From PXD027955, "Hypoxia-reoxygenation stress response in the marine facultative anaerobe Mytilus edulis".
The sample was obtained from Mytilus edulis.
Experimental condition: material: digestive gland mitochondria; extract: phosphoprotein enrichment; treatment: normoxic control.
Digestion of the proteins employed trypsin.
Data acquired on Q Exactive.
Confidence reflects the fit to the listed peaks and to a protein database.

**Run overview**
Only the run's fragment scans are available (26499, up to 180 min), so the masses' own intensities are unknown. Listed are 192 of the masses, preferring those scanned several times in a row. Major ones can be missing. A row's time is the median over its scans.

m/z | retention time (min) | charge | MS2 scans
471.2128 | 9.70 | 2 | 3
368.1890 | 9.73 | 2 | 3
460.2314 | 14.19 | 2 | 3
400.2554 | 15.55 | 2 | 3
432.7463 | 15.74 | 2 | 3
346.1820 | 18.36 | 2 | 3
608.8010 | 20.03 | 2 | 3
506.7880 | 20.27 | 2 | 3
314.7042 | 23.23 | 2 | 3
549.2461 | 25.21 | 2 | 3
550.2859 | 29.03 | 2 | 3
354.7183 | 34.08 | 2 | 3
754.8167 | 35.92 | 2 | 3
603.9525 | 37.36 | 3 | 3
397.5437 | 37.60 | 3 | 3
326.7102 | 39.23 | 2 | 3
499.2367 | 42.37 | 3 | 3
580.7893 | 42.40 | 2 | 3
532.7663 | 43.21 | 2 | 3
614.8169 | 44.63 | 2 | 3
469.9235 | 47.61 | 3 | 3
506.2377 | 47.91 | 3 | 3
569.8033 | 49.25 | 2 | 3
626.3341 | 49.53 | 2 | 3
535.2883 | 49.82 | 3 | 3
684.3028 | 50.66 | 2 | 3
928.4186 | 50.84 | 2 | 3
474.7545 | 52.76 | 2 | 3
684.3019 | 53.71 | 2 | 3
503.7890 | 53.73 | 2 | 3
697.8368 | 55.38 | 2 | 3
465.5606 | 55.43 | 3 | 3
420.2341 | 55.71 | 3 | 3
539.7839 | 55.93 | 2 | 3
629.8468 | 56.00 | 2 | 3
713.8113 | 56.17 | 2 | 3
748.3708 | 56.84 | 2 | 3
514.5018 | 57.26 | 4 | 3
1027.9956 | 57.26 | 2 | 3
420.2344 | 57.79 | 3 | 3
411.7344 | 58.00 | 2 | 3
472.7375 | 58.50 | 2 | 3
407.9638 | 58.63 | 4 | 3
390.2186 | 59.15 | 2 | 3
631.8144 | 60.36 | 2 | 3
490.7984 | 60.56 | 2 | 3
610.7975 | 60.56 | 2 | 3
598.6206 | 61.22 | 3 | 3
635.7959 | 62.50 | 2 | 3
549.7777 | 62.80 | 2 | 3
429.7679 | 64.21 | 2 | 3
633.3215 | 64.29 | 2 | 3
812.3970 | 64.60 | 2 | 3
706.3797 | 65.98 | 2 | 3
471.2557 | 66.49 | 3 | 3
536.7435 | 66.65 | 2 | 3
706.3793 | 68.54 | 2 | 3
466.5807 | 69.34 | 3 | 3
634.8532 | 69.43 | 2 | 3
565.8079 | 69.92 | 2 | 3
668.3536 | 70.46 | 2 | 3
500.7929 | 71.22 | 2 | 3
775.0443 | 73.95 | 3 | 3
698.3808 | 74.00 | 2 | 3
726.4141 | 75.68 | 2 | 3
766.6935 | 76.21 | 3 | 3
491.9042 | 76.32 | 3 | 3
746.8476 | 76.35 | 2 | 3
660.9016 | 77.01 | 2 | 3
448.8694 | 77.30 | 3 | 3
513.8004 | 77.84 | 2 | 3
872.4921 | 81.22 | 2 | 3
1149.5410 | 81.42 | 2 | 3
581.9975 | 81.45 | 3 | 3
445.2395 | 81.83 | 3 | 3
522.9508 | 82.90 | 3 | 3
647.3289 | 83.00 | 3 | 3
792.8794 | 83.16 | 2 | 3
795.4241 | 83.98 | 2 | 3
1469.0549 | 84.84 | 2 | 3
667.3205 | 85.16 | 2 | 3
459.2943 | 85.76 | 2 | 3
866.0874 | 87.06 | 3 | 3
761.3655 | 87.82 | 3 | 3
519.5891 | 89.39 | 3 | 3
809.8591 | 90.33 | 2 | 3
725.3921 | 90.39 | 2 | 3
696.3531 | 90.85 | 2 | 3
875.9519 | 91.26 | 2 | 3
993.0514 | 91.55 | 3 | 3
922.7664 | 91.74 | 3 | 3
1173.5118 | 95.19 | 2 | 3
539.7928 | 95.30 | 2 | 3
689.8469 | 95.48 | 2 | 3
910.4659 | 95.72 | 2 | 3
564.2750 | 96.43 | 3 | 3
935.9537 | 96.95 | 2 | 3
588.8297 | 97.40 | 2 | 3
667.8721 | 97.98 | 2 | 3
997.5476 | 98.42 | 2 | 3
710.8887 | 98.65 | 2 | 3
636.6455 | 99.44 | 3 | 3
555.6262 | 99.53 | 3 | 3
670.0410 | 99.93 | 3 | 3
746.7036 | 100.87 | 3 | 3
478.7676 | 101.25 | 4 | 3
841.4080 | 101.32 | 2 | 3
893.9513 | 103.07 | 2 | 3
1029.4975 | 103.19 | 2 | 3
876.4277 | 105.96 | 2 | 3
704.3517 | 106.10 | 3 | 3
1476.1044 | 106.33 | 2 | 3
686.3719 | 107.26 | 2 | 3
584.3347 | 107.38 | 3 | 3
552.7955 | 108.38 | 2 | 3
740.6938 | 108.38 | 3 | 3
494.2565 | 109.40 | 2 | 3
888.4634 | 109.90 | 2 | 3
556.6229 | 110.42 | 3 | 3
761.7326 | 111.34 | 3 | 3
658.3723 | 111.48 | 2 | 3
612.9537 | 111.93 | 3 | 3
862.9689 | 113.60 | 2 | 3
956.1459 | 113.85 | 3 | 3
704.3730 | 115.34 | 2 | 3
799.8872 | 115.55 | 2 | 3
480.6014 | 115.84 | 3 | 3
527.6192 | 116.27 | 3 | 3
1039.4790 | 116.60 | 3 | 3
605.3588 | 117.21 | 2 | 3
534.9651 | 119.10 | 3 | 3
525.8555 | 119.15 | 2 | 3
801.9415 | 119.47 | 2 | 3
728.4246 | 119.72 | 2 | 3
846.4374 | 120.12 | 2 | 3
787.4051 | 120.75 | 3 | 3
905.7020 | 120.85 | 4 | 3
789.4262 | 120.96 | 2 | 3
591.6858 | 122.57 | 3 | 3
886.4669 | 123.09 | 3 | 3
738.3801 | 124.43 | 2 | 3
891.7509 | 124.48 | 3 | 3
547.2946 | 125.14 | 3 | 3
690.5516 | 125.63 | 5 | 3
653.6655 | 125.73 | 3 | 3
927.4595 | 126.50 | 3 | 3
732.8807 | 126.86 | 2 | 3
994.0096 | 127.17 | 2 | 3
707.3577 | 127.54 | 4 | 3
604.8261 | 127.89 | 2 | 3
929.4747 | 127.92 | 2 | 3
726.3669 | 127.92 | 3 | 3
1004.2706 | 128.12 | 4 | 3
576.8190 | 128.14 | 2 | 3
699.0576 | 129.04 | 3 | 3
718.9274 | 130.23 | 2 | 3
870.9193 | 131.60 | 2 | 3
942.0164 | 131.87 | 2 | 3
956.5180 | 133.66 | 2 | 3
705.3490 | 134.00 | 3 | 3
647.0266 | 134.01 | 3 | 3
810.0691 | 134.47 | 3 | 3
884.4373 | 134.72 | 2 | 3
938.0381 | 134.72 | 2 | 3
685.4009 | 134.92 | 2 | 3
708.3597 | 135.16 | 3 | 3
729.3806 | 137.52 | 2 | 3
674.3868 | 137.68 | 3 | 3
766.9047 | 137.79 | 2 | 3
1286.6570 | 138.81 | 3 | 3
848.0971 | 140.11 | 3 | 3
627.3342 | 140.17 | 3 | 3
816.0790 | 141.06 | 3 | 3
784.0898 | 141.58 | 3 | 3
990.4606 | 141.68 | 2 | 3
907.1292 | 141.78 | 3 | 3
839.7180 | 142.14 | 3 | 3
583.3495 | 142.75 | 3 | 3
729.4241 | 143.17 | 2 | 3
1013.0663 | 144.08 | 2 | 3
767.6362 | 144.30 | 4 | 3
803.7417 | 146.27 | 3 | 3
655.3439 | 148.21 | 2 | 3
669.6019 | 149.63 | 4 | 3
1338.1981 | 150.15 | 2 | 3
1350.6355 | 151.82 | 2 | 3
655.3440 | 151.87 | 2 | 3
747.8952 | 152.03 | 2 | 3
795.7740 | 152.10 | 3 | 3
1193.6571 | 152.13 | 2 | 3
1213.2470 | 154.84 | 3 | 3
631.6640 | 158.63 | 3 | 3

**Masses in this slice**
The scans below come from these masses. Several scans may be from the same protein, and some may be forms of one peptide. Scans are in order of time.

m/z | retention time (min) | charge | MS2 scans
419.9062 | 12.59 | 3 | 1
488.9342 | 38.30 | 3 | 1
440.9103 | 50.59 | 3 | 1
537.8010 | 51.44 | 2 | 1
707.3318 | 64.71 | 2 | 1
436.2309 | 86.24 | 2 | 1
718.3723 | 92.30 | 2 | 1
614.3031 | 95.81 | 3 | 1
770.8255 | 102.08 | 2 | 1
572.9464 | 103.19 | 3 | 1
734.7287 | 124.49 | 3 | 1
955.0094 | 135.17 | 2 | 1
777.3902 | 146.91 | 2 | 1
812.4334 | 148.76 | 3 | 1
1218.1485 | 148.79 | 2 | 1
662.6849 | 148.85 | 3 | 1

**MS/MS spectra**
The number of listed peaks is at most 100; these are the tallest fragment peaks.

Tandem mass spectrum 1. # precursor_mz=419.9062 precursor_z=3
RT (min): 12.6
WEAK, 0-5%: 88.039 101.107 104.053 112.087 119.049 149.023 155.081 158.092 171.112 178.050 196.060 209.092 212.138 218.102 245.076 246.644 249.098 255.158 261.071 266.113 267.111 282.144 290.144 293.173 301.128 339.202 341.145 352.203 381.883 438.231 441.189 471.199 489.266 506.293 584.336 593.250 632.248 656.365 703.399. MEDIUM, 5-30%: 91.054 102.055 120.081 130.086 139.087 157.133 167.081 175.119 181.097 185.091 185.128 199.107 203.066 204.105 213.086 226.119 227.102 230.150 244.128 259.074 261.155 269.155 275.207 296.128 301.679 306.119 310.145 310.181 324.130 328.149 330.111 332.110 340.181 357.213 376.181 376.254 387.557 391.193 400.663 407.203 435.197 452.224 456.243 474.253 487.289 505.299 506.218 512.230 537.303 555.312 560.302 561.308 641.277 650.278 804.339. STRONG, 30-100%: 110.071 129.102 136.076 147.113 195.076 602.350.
Leading candidate: KLDPTTPETKK - high, 95%; KDLPTTPETKK - very low, 5%
Source protein: Elongation factor 1-gamma (MEDL_43328, A0A8S3TL22)
Annotated peaks (best match):
147.113	y1
275.207	y2
376.254	y3
505.299	y4
602.350	y5
301.679	y5++
703.399	y6
352.203	y6++
357.213	b3
555.312	b5
656.365	b6
129.102	y1-H2O
130.086	y1-NH3
487.289	y4-H2O
584.336	y5-H2O
339.202	b3-H2O
537.303	b5-H2O
269.155	b5-H2O++
101.107	a1
328.149	internal TPE
456.243	internal PETK
88.039	Imm-D
102.055	Imm-E

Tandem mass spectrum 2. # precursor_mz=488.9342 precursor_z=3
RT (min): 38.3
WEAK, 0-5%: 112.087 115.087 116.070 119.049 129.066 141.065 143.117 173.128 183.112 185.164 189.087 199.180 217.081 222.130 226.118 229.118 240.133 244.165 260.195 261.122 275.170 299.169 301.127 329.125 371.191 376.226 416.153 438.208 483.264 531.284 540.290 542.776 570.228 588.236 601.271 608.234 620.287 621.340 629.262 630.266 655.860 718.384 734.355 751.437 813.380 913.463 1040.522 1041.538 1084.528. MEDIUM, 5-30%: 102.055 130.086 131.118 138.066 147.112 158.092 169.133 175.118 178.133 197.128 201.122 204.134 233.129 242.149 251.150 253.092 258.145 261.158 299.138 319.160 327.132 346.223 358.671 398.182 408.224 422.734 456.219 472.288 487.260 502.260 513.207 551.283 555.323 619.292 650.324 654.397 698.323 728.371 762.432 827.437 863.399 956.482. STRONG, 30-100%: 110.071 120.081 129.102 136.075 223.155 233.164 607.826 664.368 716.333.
Leading candidate: HLLQEVSRPTER - very high, 99%
Source protein: EXOC1 (MEDL_20366, A0A8S3RHU5)
Annotated peaks:
175.118	y1
502.260	y4
422.734	y7++
487.260	y8++
551.283	y9++
607.826	y10++
664.368	y11++
251.150	b2
158.092	y1-NH3
728.371	y6-NH3
827.437	y7-NH3
956.482	y8-NH3
1084.528	y9-NH3
542.776	y9-NH3++
655.860	y11-NH3++
346.223	b3-H2O
223.155	a2
371.191	internal LQE
102.055	Imm-E
110.071	Imm-H
112.087	Imm-R-NH3

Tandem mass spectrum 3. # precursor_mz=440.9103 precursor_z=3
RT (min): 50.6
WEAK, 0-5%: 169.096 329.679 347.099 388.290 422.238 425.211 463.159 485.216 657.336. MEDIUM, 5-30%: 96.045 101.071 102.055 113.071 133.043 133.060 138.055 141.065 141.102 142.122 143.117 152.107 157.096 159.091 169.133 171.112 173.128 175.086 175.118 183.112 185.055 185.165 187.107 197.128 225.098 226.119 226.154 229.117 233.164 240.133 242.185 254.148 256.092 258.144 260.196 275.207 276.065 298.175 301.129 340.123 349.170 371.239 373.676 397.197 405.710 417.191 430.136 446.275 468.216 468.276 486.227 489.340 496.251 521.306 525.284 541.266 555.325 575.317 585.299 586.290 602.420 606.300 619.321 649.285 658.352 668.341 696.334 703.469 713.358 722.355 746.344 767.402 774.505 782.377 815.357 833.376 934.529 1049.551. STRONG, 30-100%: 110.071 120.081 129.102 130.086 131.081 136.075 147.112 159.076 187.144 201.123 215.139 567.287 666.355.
Leading candidate: GTIDC[+57.0215]ATITIKK - very high, 99%
Source protein: SLC25A20_29 (MEDL_25541, A0A8S3RPJ2)
Annotated peaks:
147.112	y1
275.207	y2
388.290	y3
489.340	y4
602.420	y5
703.469	y6
774.505	y7
934.529	y8
525.284	y9++
159.076	b2
129.102	y1-H2O
130.086	y1-NH3
141.065	b2-H2O
254.148	b3-H2O
131.081	a2
347.099	internal DC[+57.0215]A
133.043	Imm-C(cam)

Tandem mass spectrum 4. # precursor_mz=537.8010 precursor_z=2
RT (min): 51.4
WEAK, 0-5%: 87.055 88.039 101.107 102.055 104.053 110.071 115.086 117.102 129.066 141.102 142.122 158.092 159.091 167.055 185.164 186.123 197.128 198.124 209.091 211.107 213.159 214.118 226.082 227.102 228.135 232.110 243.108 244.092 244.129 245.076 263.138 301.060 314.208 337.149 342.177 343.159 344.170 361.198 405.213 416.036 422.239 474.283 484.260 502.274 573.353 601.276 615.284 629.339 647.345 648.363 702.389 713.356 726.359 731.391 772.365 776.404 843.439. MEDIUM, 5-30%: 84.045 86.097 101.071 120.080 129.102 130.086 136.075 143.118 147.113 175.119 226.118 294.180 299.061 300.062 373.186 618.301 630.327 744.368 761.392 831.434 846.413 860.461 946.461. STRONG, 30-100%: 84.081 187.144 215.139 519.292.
Leading candidate: TLVNQPQFK - very high, 99%
Source protein: Elongation factor 1-gamma (MEDL_43328, A0A8S3TL22)
Annotated peaks:
147.113	y1
294.180	y2
422.239	y3
519.292	y4
647.345	y5
761.392	y6
860.461	y7
215.139	b2
314.208	b3
129.102	y1-H2O
130.086	y1-NH3
405.213	y3-NH3
630.327	y5-NH3
744.368	y6-NH3
843.439	y7-NH3
197.128	b2-H2O
187.144	a2
185.164	internal LV-CO
186.123	internal VN-CO
198.124	internal QP-CO
213.159	internal LV
214.118	internal VN
226.118	internal QP
243.108	internal NQ
342.177	internal VNQ
373.186	internal PQF
84.045	Imm-Q-NH3
84.081	Imm-K-NH3
86.097	Imm-L/I
87.055	Imm-N
101.071	Imm-Q
101.107	Imm-K
120.080	Imm-F

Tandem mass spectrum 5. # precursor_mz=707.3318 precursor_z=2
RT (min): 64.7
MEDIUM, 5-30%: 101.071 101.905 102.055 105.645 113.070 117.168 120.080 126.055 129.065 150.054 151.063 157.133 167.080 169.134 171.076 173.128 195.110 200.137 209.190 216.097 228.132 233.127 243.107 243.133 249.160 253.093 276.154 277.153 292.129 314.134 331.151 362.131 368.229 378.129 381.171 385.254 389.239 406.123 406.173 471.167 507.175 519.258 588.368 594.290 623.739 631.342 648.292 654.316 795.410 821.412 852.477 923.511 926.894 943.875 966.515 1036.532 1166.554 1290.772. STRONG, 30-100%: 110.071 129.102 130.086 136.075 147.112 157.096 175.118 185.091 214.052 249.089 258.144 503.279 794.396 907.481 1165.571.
Leading candidate: TM[+15.9949]EEIYQNLEK - very high, 99%
Source protein: 3-hydroxyisobutyryl-CoA hydrolase, mitochondrial (MEDL_38904, A0A8S3SXG5)
Annotated peaks:
147.112	y1
276.154	y2
389.239	y3
503.279	y4
631.342	y5
794.396	y6
907.481	y7
1036.532	y8
1165.571	y9
249.089	b2
378.129	b3
507.175	b4
129.102	y1-H2O
130.086	y1-NH3
258.144	y2-H2O
648.292	y10-NH3++
185.091	b2-CH4SO
314.134	b3-CH4SO
406.123	internal M[+15.9949]EE
406.173	internal YQN
101.071	Imm-Q
102.055	Imm-E
136.075	Imm-Y

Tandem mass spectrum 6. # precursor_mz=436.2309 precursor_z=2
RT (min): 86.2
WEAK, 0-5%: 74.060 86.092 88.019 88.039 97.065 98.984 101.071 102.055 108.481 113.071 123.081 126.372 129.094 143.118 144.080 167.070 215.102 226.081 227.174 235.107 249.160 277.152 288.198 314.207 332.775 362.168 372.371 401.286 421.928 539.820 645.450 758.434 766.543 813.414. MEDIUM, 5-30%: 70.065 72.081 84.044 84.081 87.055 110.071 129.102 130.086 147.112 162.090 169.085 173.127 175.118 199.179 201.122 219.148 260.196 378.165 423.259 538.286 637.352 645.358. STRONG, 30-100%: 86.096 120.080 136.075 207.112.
Leading candidate: SFVDYIK - very high, 98%
Source protein: Kinesin-like protein unc-104 (MEDL_56568, A0A8S3UQA0)
Annotated peaks:
147.112	y1
260.196	y2
423.259	y3
538.286	y4
637.352	y5
235.107	b2
129.102	y1-H2O
130.086	y1-NH3
207.112	a2
215.102	internal VD
249.160	internal YI-CO
277.152	internal YI
362.168	internal FVD
378.165	internal VDY
72.081	Imm-V
84.081	Imm-K-NH3
86.096	Imm-L/I
88.039	Imm-D
120.080	Imm-F
136.075	Imm-Y

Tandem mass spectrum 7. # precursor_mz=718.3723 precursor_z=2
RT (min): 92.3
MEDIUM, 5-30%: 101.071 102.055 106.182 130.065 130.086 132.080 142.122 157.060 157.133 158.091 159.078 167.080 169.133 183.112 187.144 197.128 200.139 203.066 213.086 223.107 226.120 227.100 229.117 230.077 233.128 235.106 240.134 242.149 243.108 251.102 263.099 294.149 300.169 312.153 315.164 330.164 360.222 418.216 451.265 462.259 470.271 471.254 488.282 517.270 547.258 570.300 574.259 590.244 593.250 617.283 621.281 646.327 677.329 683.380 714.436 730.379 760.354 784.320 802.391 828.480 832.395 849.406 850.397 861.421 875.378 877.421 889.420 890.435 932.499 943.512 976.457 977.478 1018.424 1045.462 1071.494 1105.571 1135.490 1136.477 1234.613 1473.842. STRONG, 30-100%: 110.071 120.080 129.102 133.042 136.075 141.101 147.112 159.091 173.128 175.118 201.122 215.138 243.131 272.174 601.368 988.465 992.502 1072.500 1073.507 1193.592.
Leading candidate: LESYDNILQNVK - very high, 99%
Source protein: EXOC1 (MEDL_20366, A0A8S3RHU5)
Annotated peaks:
147.112	y1
360.222	y3
488.282	y4
601.368	y5
714.436	y6
828.480	y7
943.512	y8
1193.592	y10
243.131	b2
330.164	b3
129.102	y1-H2O
130.086	y1-NH3
470.271	y4-H2O
471.254	y4-NH3
312.153	b3-H2O
590.244	b5-H2O
215.138	a2
101.071	Imm-Q
102.055	Imm-E
136.075	Imm-Y

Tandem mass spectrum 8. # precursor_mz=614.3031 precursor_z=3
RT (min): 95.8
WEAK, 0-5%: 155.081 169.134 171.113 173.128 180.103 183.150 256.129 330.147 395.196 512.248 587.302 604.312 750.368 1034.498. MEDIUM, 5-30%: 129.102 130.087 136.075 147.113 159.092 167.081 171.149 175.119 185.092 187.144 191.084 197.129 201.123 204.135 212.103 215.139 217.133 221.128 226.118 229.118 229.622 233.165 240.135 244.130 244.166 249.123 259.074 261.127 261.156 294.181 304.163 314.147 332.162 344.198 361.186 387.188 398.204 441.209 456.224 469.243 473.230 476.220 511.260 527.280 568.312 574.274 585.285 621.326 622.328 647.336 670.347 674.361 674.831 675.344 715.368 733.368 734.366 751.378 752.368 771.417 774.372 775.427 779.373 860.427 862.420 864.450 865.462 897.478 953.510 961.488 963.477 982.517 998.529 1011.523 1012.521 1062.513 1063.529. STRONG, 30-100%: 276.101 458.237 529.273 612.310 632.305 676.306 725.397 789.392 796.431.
Leading candidate: AGM[+15.9949]LSGVFTTAIM[+15.9949]APGER - very high, 99%
Source protein: SLC25A20_29 (MEDL_25541, A0A8S3RPJ2)
Annotated peaks:
175.119	y1
304.163	y2
361.186	y3
458.237	y4
229.622	y4++
529.273	y5
676.306	y6
789.392	y7
395.196	y7++
860.427	y8
961.488	y9
1062.513	y10
276.101	b3
476.220	b5
632.305	b7
779.373	b8
441.209	y4-NH3
511.260	y5-H2O
512.248	y5-NH3
612.310	y6-CH4SO
330.147	y6-NH3++
725.397	y7-CH4SO
796.431	y8-CH4SO
897.478	y9-CH4SO
998.529	y10-CH4SO
674.831	y13-NH3++
212.103	b3-CH4SO
469.243	b6-CH4SO
568.312	b7-CH4SO
862.420	b9-H2O
963.477	b10-H2O
1034.498	b11-H2O
604.312	a7
751.378	a8
226.118	internal APG
244.130	internal SGV
332.162	internal AIM[+15.9949]

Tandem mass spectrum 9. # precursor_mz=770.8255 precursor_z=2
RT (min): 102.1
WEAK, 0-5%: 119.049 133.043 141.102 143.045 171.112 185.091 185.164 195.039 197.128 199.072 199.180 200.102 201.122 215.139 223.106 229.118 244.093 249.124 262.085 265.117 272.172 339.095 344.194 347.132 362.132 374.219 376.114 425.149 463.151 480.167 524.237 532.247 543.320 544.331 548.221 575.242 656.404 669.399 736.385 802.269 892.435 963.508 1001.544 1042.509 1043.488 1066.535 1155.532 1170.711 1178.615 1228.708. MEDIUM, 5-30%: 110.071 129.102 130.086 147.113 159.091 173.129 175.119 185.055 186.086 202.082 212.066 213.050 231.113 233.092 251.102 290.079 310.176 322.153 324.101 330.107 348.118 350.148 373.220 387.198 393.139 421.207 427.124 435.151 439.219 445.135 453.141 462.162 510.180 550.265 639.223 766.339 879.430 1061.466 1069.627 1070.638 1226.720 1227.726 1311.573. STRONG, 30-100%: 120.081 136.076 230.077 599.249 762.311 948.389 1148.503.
Leading candidate: DNYSIWYC[+57.0215]EYK - very high, 99%
Source protein: Elongation factor 1-gamma (MEDL_43328, A0A8S3TL22)
Annotated peaks:
147.113	y1
310.176	y2
439.219	y3
599.249	y4
762.311	y5
948.389	y6
1061.466	y7
1148.503	y8
1311.573	y9
230.077	b2
393.139	b3
480.167	b4
129.102	y1-H2O
130.086	y1-NH3
421.207	y3-H2O
212.066	b2-H2O
213.050	b2-NH3
376.114	b3-NH3
462.162	b4-H2O
463.151	b4-NH3
575.242	b5-H2O
202.082	a2
173.129	internal SI-CO
201.122	internal SI
223.106	internal YS-CO
233.092	internal YS-H2O
251.102	internal YS
262.085	internal C[+57.0215]E-CO
290.079	internal C[+57.0215]E
322.153	internal WY-CO
324.101	internal YC[+57.0215]
350.148	internal WY
453.141	internal YC[+57.0215]E
510.180	internal WYC[+57.0215]
550.265	internal YSIW
639.223	internal WYC[+57.0215]E
133.043	Imm-C(cam)
136.076	Imm-Y
159.091	Imm-W

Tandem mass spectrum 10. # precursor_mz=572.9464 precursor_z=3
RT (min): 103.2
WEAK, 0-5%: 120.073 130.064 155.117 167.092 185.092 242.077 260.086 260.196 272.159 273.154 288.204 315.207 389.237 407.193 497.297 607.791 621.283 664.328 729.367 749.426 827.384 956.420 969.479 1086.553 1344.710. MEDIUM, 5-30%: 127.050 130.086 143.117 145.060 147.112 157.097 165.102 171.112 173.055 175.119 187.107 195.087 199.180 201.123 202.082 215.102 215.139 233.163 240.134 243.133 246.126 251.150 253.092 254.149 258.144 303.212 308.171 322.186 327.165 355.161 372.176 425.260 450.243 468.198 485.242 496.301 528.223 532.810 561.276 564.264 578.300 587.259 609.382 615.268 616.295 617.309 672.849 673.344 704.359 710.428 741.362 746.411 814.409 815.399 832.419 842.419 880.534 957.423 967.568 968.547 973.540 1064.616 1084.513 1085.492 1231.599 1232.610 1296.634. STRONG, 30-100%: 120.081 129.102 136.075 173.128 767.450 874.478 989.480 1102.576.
Leading candidate: GDSLIFDHQWELEK - very high, 99%
Source protein: Kinesin-like protein unc-104 (MEDL_56568, A0A8S3UQA0)
Annotated peaks:
147.112	y1
389.237	y3
704.359	y5
832.419	y6
969.479	y7
485.242	y7++
1084.513	y8
616.295	y9++
729.367	y11++
173.055	b2
260.086	b3
129.102	y1-H2O
130.086	y1-NH3
258.144	y2-H2O
814.409	y6-H2O
815.399	y6-NH3
664.328	y10-NH3++
242.077	b3-H2O
355.161	b4-H2O
145.060	a2
372.176	internal ELE
120.081	Imm-F

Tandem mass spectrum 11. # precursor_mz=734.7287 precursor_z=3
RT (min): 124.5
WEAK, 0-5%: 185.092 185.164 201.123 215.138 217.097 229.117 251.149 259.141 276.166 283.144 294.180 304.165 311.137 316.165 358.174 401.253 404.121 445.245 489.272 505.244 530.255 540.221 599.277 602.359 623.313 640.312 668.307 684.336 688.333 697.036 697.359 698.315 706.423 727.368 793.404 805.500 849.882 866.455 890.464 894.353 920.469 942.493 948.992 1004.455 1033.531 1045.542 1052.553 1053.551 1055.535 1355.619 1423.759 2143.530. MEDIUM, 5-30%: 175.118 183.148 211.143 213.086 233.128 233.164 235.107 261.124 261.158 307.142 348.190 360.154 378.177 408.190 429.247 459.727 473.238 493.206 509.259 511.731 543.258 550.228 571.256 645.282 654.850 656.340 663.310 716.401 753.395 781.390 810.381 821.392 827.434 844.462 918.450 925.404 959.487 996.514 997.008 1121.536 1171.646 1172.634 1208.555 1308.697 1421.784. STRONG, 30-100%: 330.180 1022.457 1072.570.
Leading candidate: IPPYFYLHVLDQNLNVTR - very high, 99%
Source protein: MVP (MEDL_1283, A0A8S3PVS6)
Annotated peaks:
175.118	y1
276.166	y2
489.272	y4
602.359	y5
716.401	y6
844.462	y7
959.487	y8
1072.570	y9
1171.646	y10
1308.697	y11
654.850	y11++
1421.784	y12
866.455	y14++
996.514	y16++
211.143	b2
781.390	b6
259.141	y2-NH3
827.434	y7-NH3
1055.535	y9-NH3
183.148	a2
753.395	a6
358.174	internal PPY
408.190	internal PYF
505.244	internal PPYF
571.256	internal PYFY
668.307	internal PPYFY
684.336	internal PYFYL
821.392	internal PYFYLH
997.008	y16++ M+1

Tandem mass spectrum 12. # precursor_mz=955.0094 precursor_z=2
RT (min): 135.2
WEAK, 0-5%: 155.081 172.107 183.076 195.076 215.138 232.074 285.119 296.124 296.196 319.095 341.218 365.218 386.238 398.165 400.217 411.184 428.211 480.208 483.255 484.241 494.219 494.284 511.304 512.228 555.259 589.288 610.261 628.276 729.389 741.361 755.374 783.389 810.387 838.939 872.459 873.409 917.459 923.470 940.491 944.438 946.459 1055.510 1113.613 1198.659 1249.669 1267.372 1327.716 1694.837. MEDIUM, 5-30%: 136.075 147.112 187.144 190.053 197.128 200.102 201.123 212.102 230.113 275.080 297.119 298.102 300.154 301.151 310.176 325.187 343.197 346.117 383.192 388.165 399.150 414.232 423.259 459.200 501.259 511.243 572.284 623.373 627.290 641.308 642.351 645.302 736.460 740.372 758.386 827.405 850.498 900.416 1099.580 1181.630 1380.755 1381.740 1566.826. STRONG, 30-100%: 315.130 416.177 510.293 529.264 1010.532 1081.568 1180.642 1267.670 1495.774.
Leading candidate: ITQADISVAC[+57.0215]NLLSLYK - very high, 99%
Source protein: Elongation factor 1-gamma (MEDL_43328, A0A8S3TL22)
Annotated peaks:
147.112	y1
310.176	y2
423.259	y3
510.293	y4
623.373	y5
736.460	y6
850.498	y7
1010.532	y8
1081.568	y9
1180.642	y10
1267.670	y11
1380.755	y12
1495.774	y13
1566.826	y14
215.138	b2
343.197	b3
414.232	b4
529.264	b5
642.351	b6
729.389	b7
1249.669	y11-H2O
838.939	y15-H2O++
197.128	b2-H2O
325.187	b3-H2O
511.243	b5-H2O
512.228	b5-NH3
187.144	a2
386.238	a4
172.107	internal QA-CO
200.102	internal QA
201.123	internal IS
212.102	internal TQ-H2O
230.113	internal TQ
232.074	internal AC[+57.0215]
275.080	internal C[+57.0215]N
300.154	internal ADI
301.151	internal TQA
315.130	internal QAD
341.218	internal NLL
346.117	internal AC[+57.0215]N
388.165	internal C[+57.0215]NL
416.177	internal TQAD
428.211	internal QADI
459.200	internal AC[+57.0215]NL
136.075	Imm-Y

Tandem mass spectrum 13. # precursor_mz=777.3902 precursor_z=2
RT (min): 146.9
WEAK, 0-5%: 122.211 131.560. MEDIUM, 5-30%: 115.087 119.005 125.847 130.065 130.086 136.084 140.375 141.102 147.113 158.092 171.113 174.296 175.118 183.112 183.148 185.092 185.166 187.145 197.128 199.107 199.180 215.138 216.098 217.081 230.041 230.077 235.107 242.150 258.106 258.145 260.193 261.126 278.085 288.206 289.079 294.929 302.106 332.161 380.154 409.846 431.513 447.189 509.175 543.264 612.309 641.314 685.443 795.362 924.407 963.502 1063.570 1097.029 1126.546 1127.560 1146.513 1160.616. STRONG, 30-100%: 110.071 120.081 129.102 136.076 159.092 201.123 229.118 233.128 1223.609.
Leading candidate: DLTPYADLM[+15.9949]AWLK at M+1 - high, 95%
Source protein: EXOC1 (MEDL_20366, A0A8S3RHU5)
Annotated peaks:
147.113	y1
260.193	y2
963.502	y8
1126.546	y9
1223.609	y10
612.309	y10++
229.118	b2
129.102	y1-H2O
130.086	y1-NH3
201.123	a2
332.161	internal PYA
447.189	internal PYAD
136.076	Imm-Y
159.092	Imm-W

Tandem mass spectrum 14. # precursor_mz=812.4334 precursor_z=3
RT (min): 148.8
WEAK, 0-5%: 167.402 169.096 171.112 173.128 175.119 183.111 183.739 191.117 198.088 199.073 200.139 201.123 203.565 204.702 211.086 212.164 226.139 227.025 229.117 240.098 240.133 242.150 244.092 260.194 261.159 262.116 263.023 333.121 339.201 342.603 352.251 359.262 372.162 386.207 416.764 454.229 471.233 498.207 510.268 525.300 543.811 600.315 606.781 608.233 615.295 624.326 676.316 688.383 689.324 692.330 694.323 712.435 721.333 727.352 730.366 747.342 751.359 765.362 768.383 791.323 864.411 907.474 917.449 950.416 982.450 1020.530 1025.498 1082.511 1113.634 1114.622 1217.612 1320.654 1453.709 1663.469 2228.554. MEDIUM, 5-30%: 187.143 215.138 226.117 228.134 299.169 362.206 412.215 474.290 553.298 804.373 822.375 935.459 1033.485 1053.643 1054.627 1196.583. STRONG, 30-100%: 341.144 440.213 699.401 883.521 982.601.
Leading candidate: TLFAGGM[+15.9949]AGIFNWAVALPQDVLK - very high, 99%
Source protein: SLC25A20_29 (MEDL_25541, A0A8S3RPJ2)
Annotated peaks:
260.194	y2
359.262	y3
474.290	y4
699.401	y6
883.521	y8
982.601	y9
1053.643	y10
215.138	b2
362.206	b3
694.323	b7
765.362	b8
822.375	b9
935.459	b10
1196.583	b12
1453.709	b14
676.316	b7-H2O
747.342	b8-H2O
804.373	b9-H2O
917.449	b10-H2O
187.143	a2
171.112	internal GI
226.117	internal PQ
242.150	internal AGI
244.092	internal QD
261.159	internal LF
262.116	internal FN
333.121	internal AGGM[+15.9949]
339.201	internal LPQ
341.144	internal PQD
440.213	internal PQDV
454.229	internal LPQD
471.233	internal NWAV
553.298	internal PQDVL

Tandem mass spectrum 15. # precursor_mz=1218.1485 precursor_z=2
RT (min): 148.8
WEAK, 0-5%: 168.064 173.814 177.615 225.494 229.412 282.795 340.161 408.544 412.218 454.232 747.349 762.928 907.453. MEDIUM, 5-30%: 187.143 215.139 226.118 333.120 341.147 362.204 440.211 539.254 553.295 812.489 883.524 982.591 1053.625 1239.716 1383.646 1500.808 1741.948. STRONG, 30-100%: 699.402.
Same neutral mass as scan 14, at another charge and at about the same time. Recurring here: scan 14's b2, b3, y6, y8, y9 and y10.
Leading candidate: TLFAGGM[+15.9949]AGIFNWAVALPQDVLK - high, 90%
Source protein: SLC25A20_29 (MEDL_25541, A0A8S3RPJ2)
Annotated peaks:
699.402	y6
812.489	y7
883.524	y8
982.591	y9
1053.625	y10
1239.716	y11
1500.808	y13
1741.948	y16
215.139	b2
362.204	b3
747.349	b8-H2O
187.143	a2
226.118	internal PQ
333.120	internal AGGM[+15.9949]
341.147	internal PQD
440.211	internal PQDV
454.232	internal LPQD
553.295	internal PQDVL

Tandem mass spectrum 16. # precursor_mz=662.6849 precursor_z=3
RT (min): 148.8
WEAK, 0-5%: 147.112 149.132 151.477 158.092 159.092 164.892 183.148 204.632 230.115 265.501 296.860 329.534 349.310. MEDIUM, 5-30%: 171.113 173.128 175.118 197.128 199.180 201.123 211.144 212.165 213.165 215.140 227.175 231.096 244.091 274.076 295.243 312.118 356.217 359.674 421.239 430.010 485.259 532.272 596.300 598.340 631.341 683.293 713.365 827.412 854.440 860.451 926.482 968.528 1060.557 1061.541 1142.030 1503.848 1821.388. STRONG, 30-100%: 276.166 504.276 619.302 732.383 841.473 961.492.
Leading candidate: LLEELDNVVTQLDLDTR - very high, 99%
Source protein: EXOC1 (MEDL_20366, A0A8S3RHU5)
Annotated peaks:
175.118	y1
276.166	y2
504.276	y4
619.302	y5
732.383	y6
860.451	y7
961.492	y8
1060.557	y9
227.175	b2
356.217	b3
485.259	b4
598.340	b5
713.365	b6
827.412	b7
926.482	b8
158.092	y1-NH3
199.180	a2
173.128	internal VT-CO
201.123	internal VT
230.115	internal TQ

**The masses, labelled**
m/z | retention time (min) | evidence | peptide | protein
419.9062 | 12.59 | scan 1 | KLDPTTPETKK | Elongation factor 1-gamma (A0A8S3TL22)
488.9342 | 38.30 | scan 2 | HLLQEVSRPTER | EXOC1 (A0A8S3RHU5)
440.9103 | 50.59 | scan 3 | GTIDC[+57.0215]ATITIKK | SLC25A20_29 (A0A8S3RPJ2)
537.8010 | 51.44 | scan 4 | TLVNQPQFK | Elongation factor 1-gamma (A0A8S3TL22)
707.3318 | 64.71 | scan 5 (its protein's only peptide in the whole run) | TM[+15.9949]EEIYQNLEK | 3-hydroxyisobutyryl-CoA hydrolase, mitochondrial (A0A8S3SXG5) (rests on one peptide)
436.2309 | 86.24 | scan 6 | SFVDYIK | Kinesin-like protein unc-104 (A0A8S3UQA0)
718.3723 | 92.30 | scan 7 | LESYDNILQNVK | EXOC1 (A0A8S3RHU5)
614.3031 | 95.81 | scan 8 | AGM[+15.9949]LSGVFTTAIM[+15.9949]APGER | SLC25A20_29 (A0A8S3RPJ2)
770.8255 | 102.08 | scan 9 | DNYSIWYC[+57.0215]EYK | Elongation factor 1-gamma (A0A8S3TL22)
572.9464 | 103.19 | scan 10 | GDSLIFDHQWELEK | Kinesin-like protein unc-104 (A0A8S3UQA0)
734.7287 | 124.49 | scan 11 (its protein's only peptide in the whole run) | IPPYFYLHVLDQNLNVTR | MVP (A0A8S3PVS6) (rests on one peptide)
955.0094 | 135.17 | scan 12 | ITQADISVAC[+57.0215]NLLSLYK | Elongation factor 1-gamma (A0A8S3TL22)
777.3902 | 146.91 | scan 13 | DLTPYADLM[+15.9949]AWLK at M+1 | EXOC1 (A0A8S3RHU5)
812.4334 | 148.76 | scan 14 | TLFAGGM[+15.9949]AGIFNWAVALPQDVLK | SLC25A20_29 (A0A8S3RPJ2)
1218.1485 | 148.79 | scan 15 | TLFAGGM[+15.9949]AGIFNWAVALPQDVLK | SLC25A20_29 (A0A8S3RPJ2)
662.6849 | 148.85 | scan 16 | LLEELDNVVTQLDLDTR | EXOC1 (A0A8S3RHU5)

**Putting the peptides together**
- Scans 1, 4, 9 and 12: 4 peptides of Elongation factor 1-gamma (MEDL_43328, A0A8S3TL22). These scans cover residues 153-169, 189-197, 304-314 and 374-384 of its 408 residues.
- Scans 2, 7, 13 and 16: 4 peptides of EXOC1 (MEDL_20366, A0A8S3RHU5). These scans cover residues 168-179, 269-280, 303-319 and 418-430 of its 591 residues.
- Scans 3, 8, 14 and 15: 3 peptides of SLC25A20_29 (MEDL_25541, A0A8S3RPJ2). These scans cover residues 51-62, 113-130 and 209-231 of its 298 residues.
- Scans 6 and 10: 2 peptides of Kinesin-like protein unc-104 (MEDL_56568, A0A8S3UQA0). These scans cover residues 928-934 and 1234-1247 of its 1537 residues.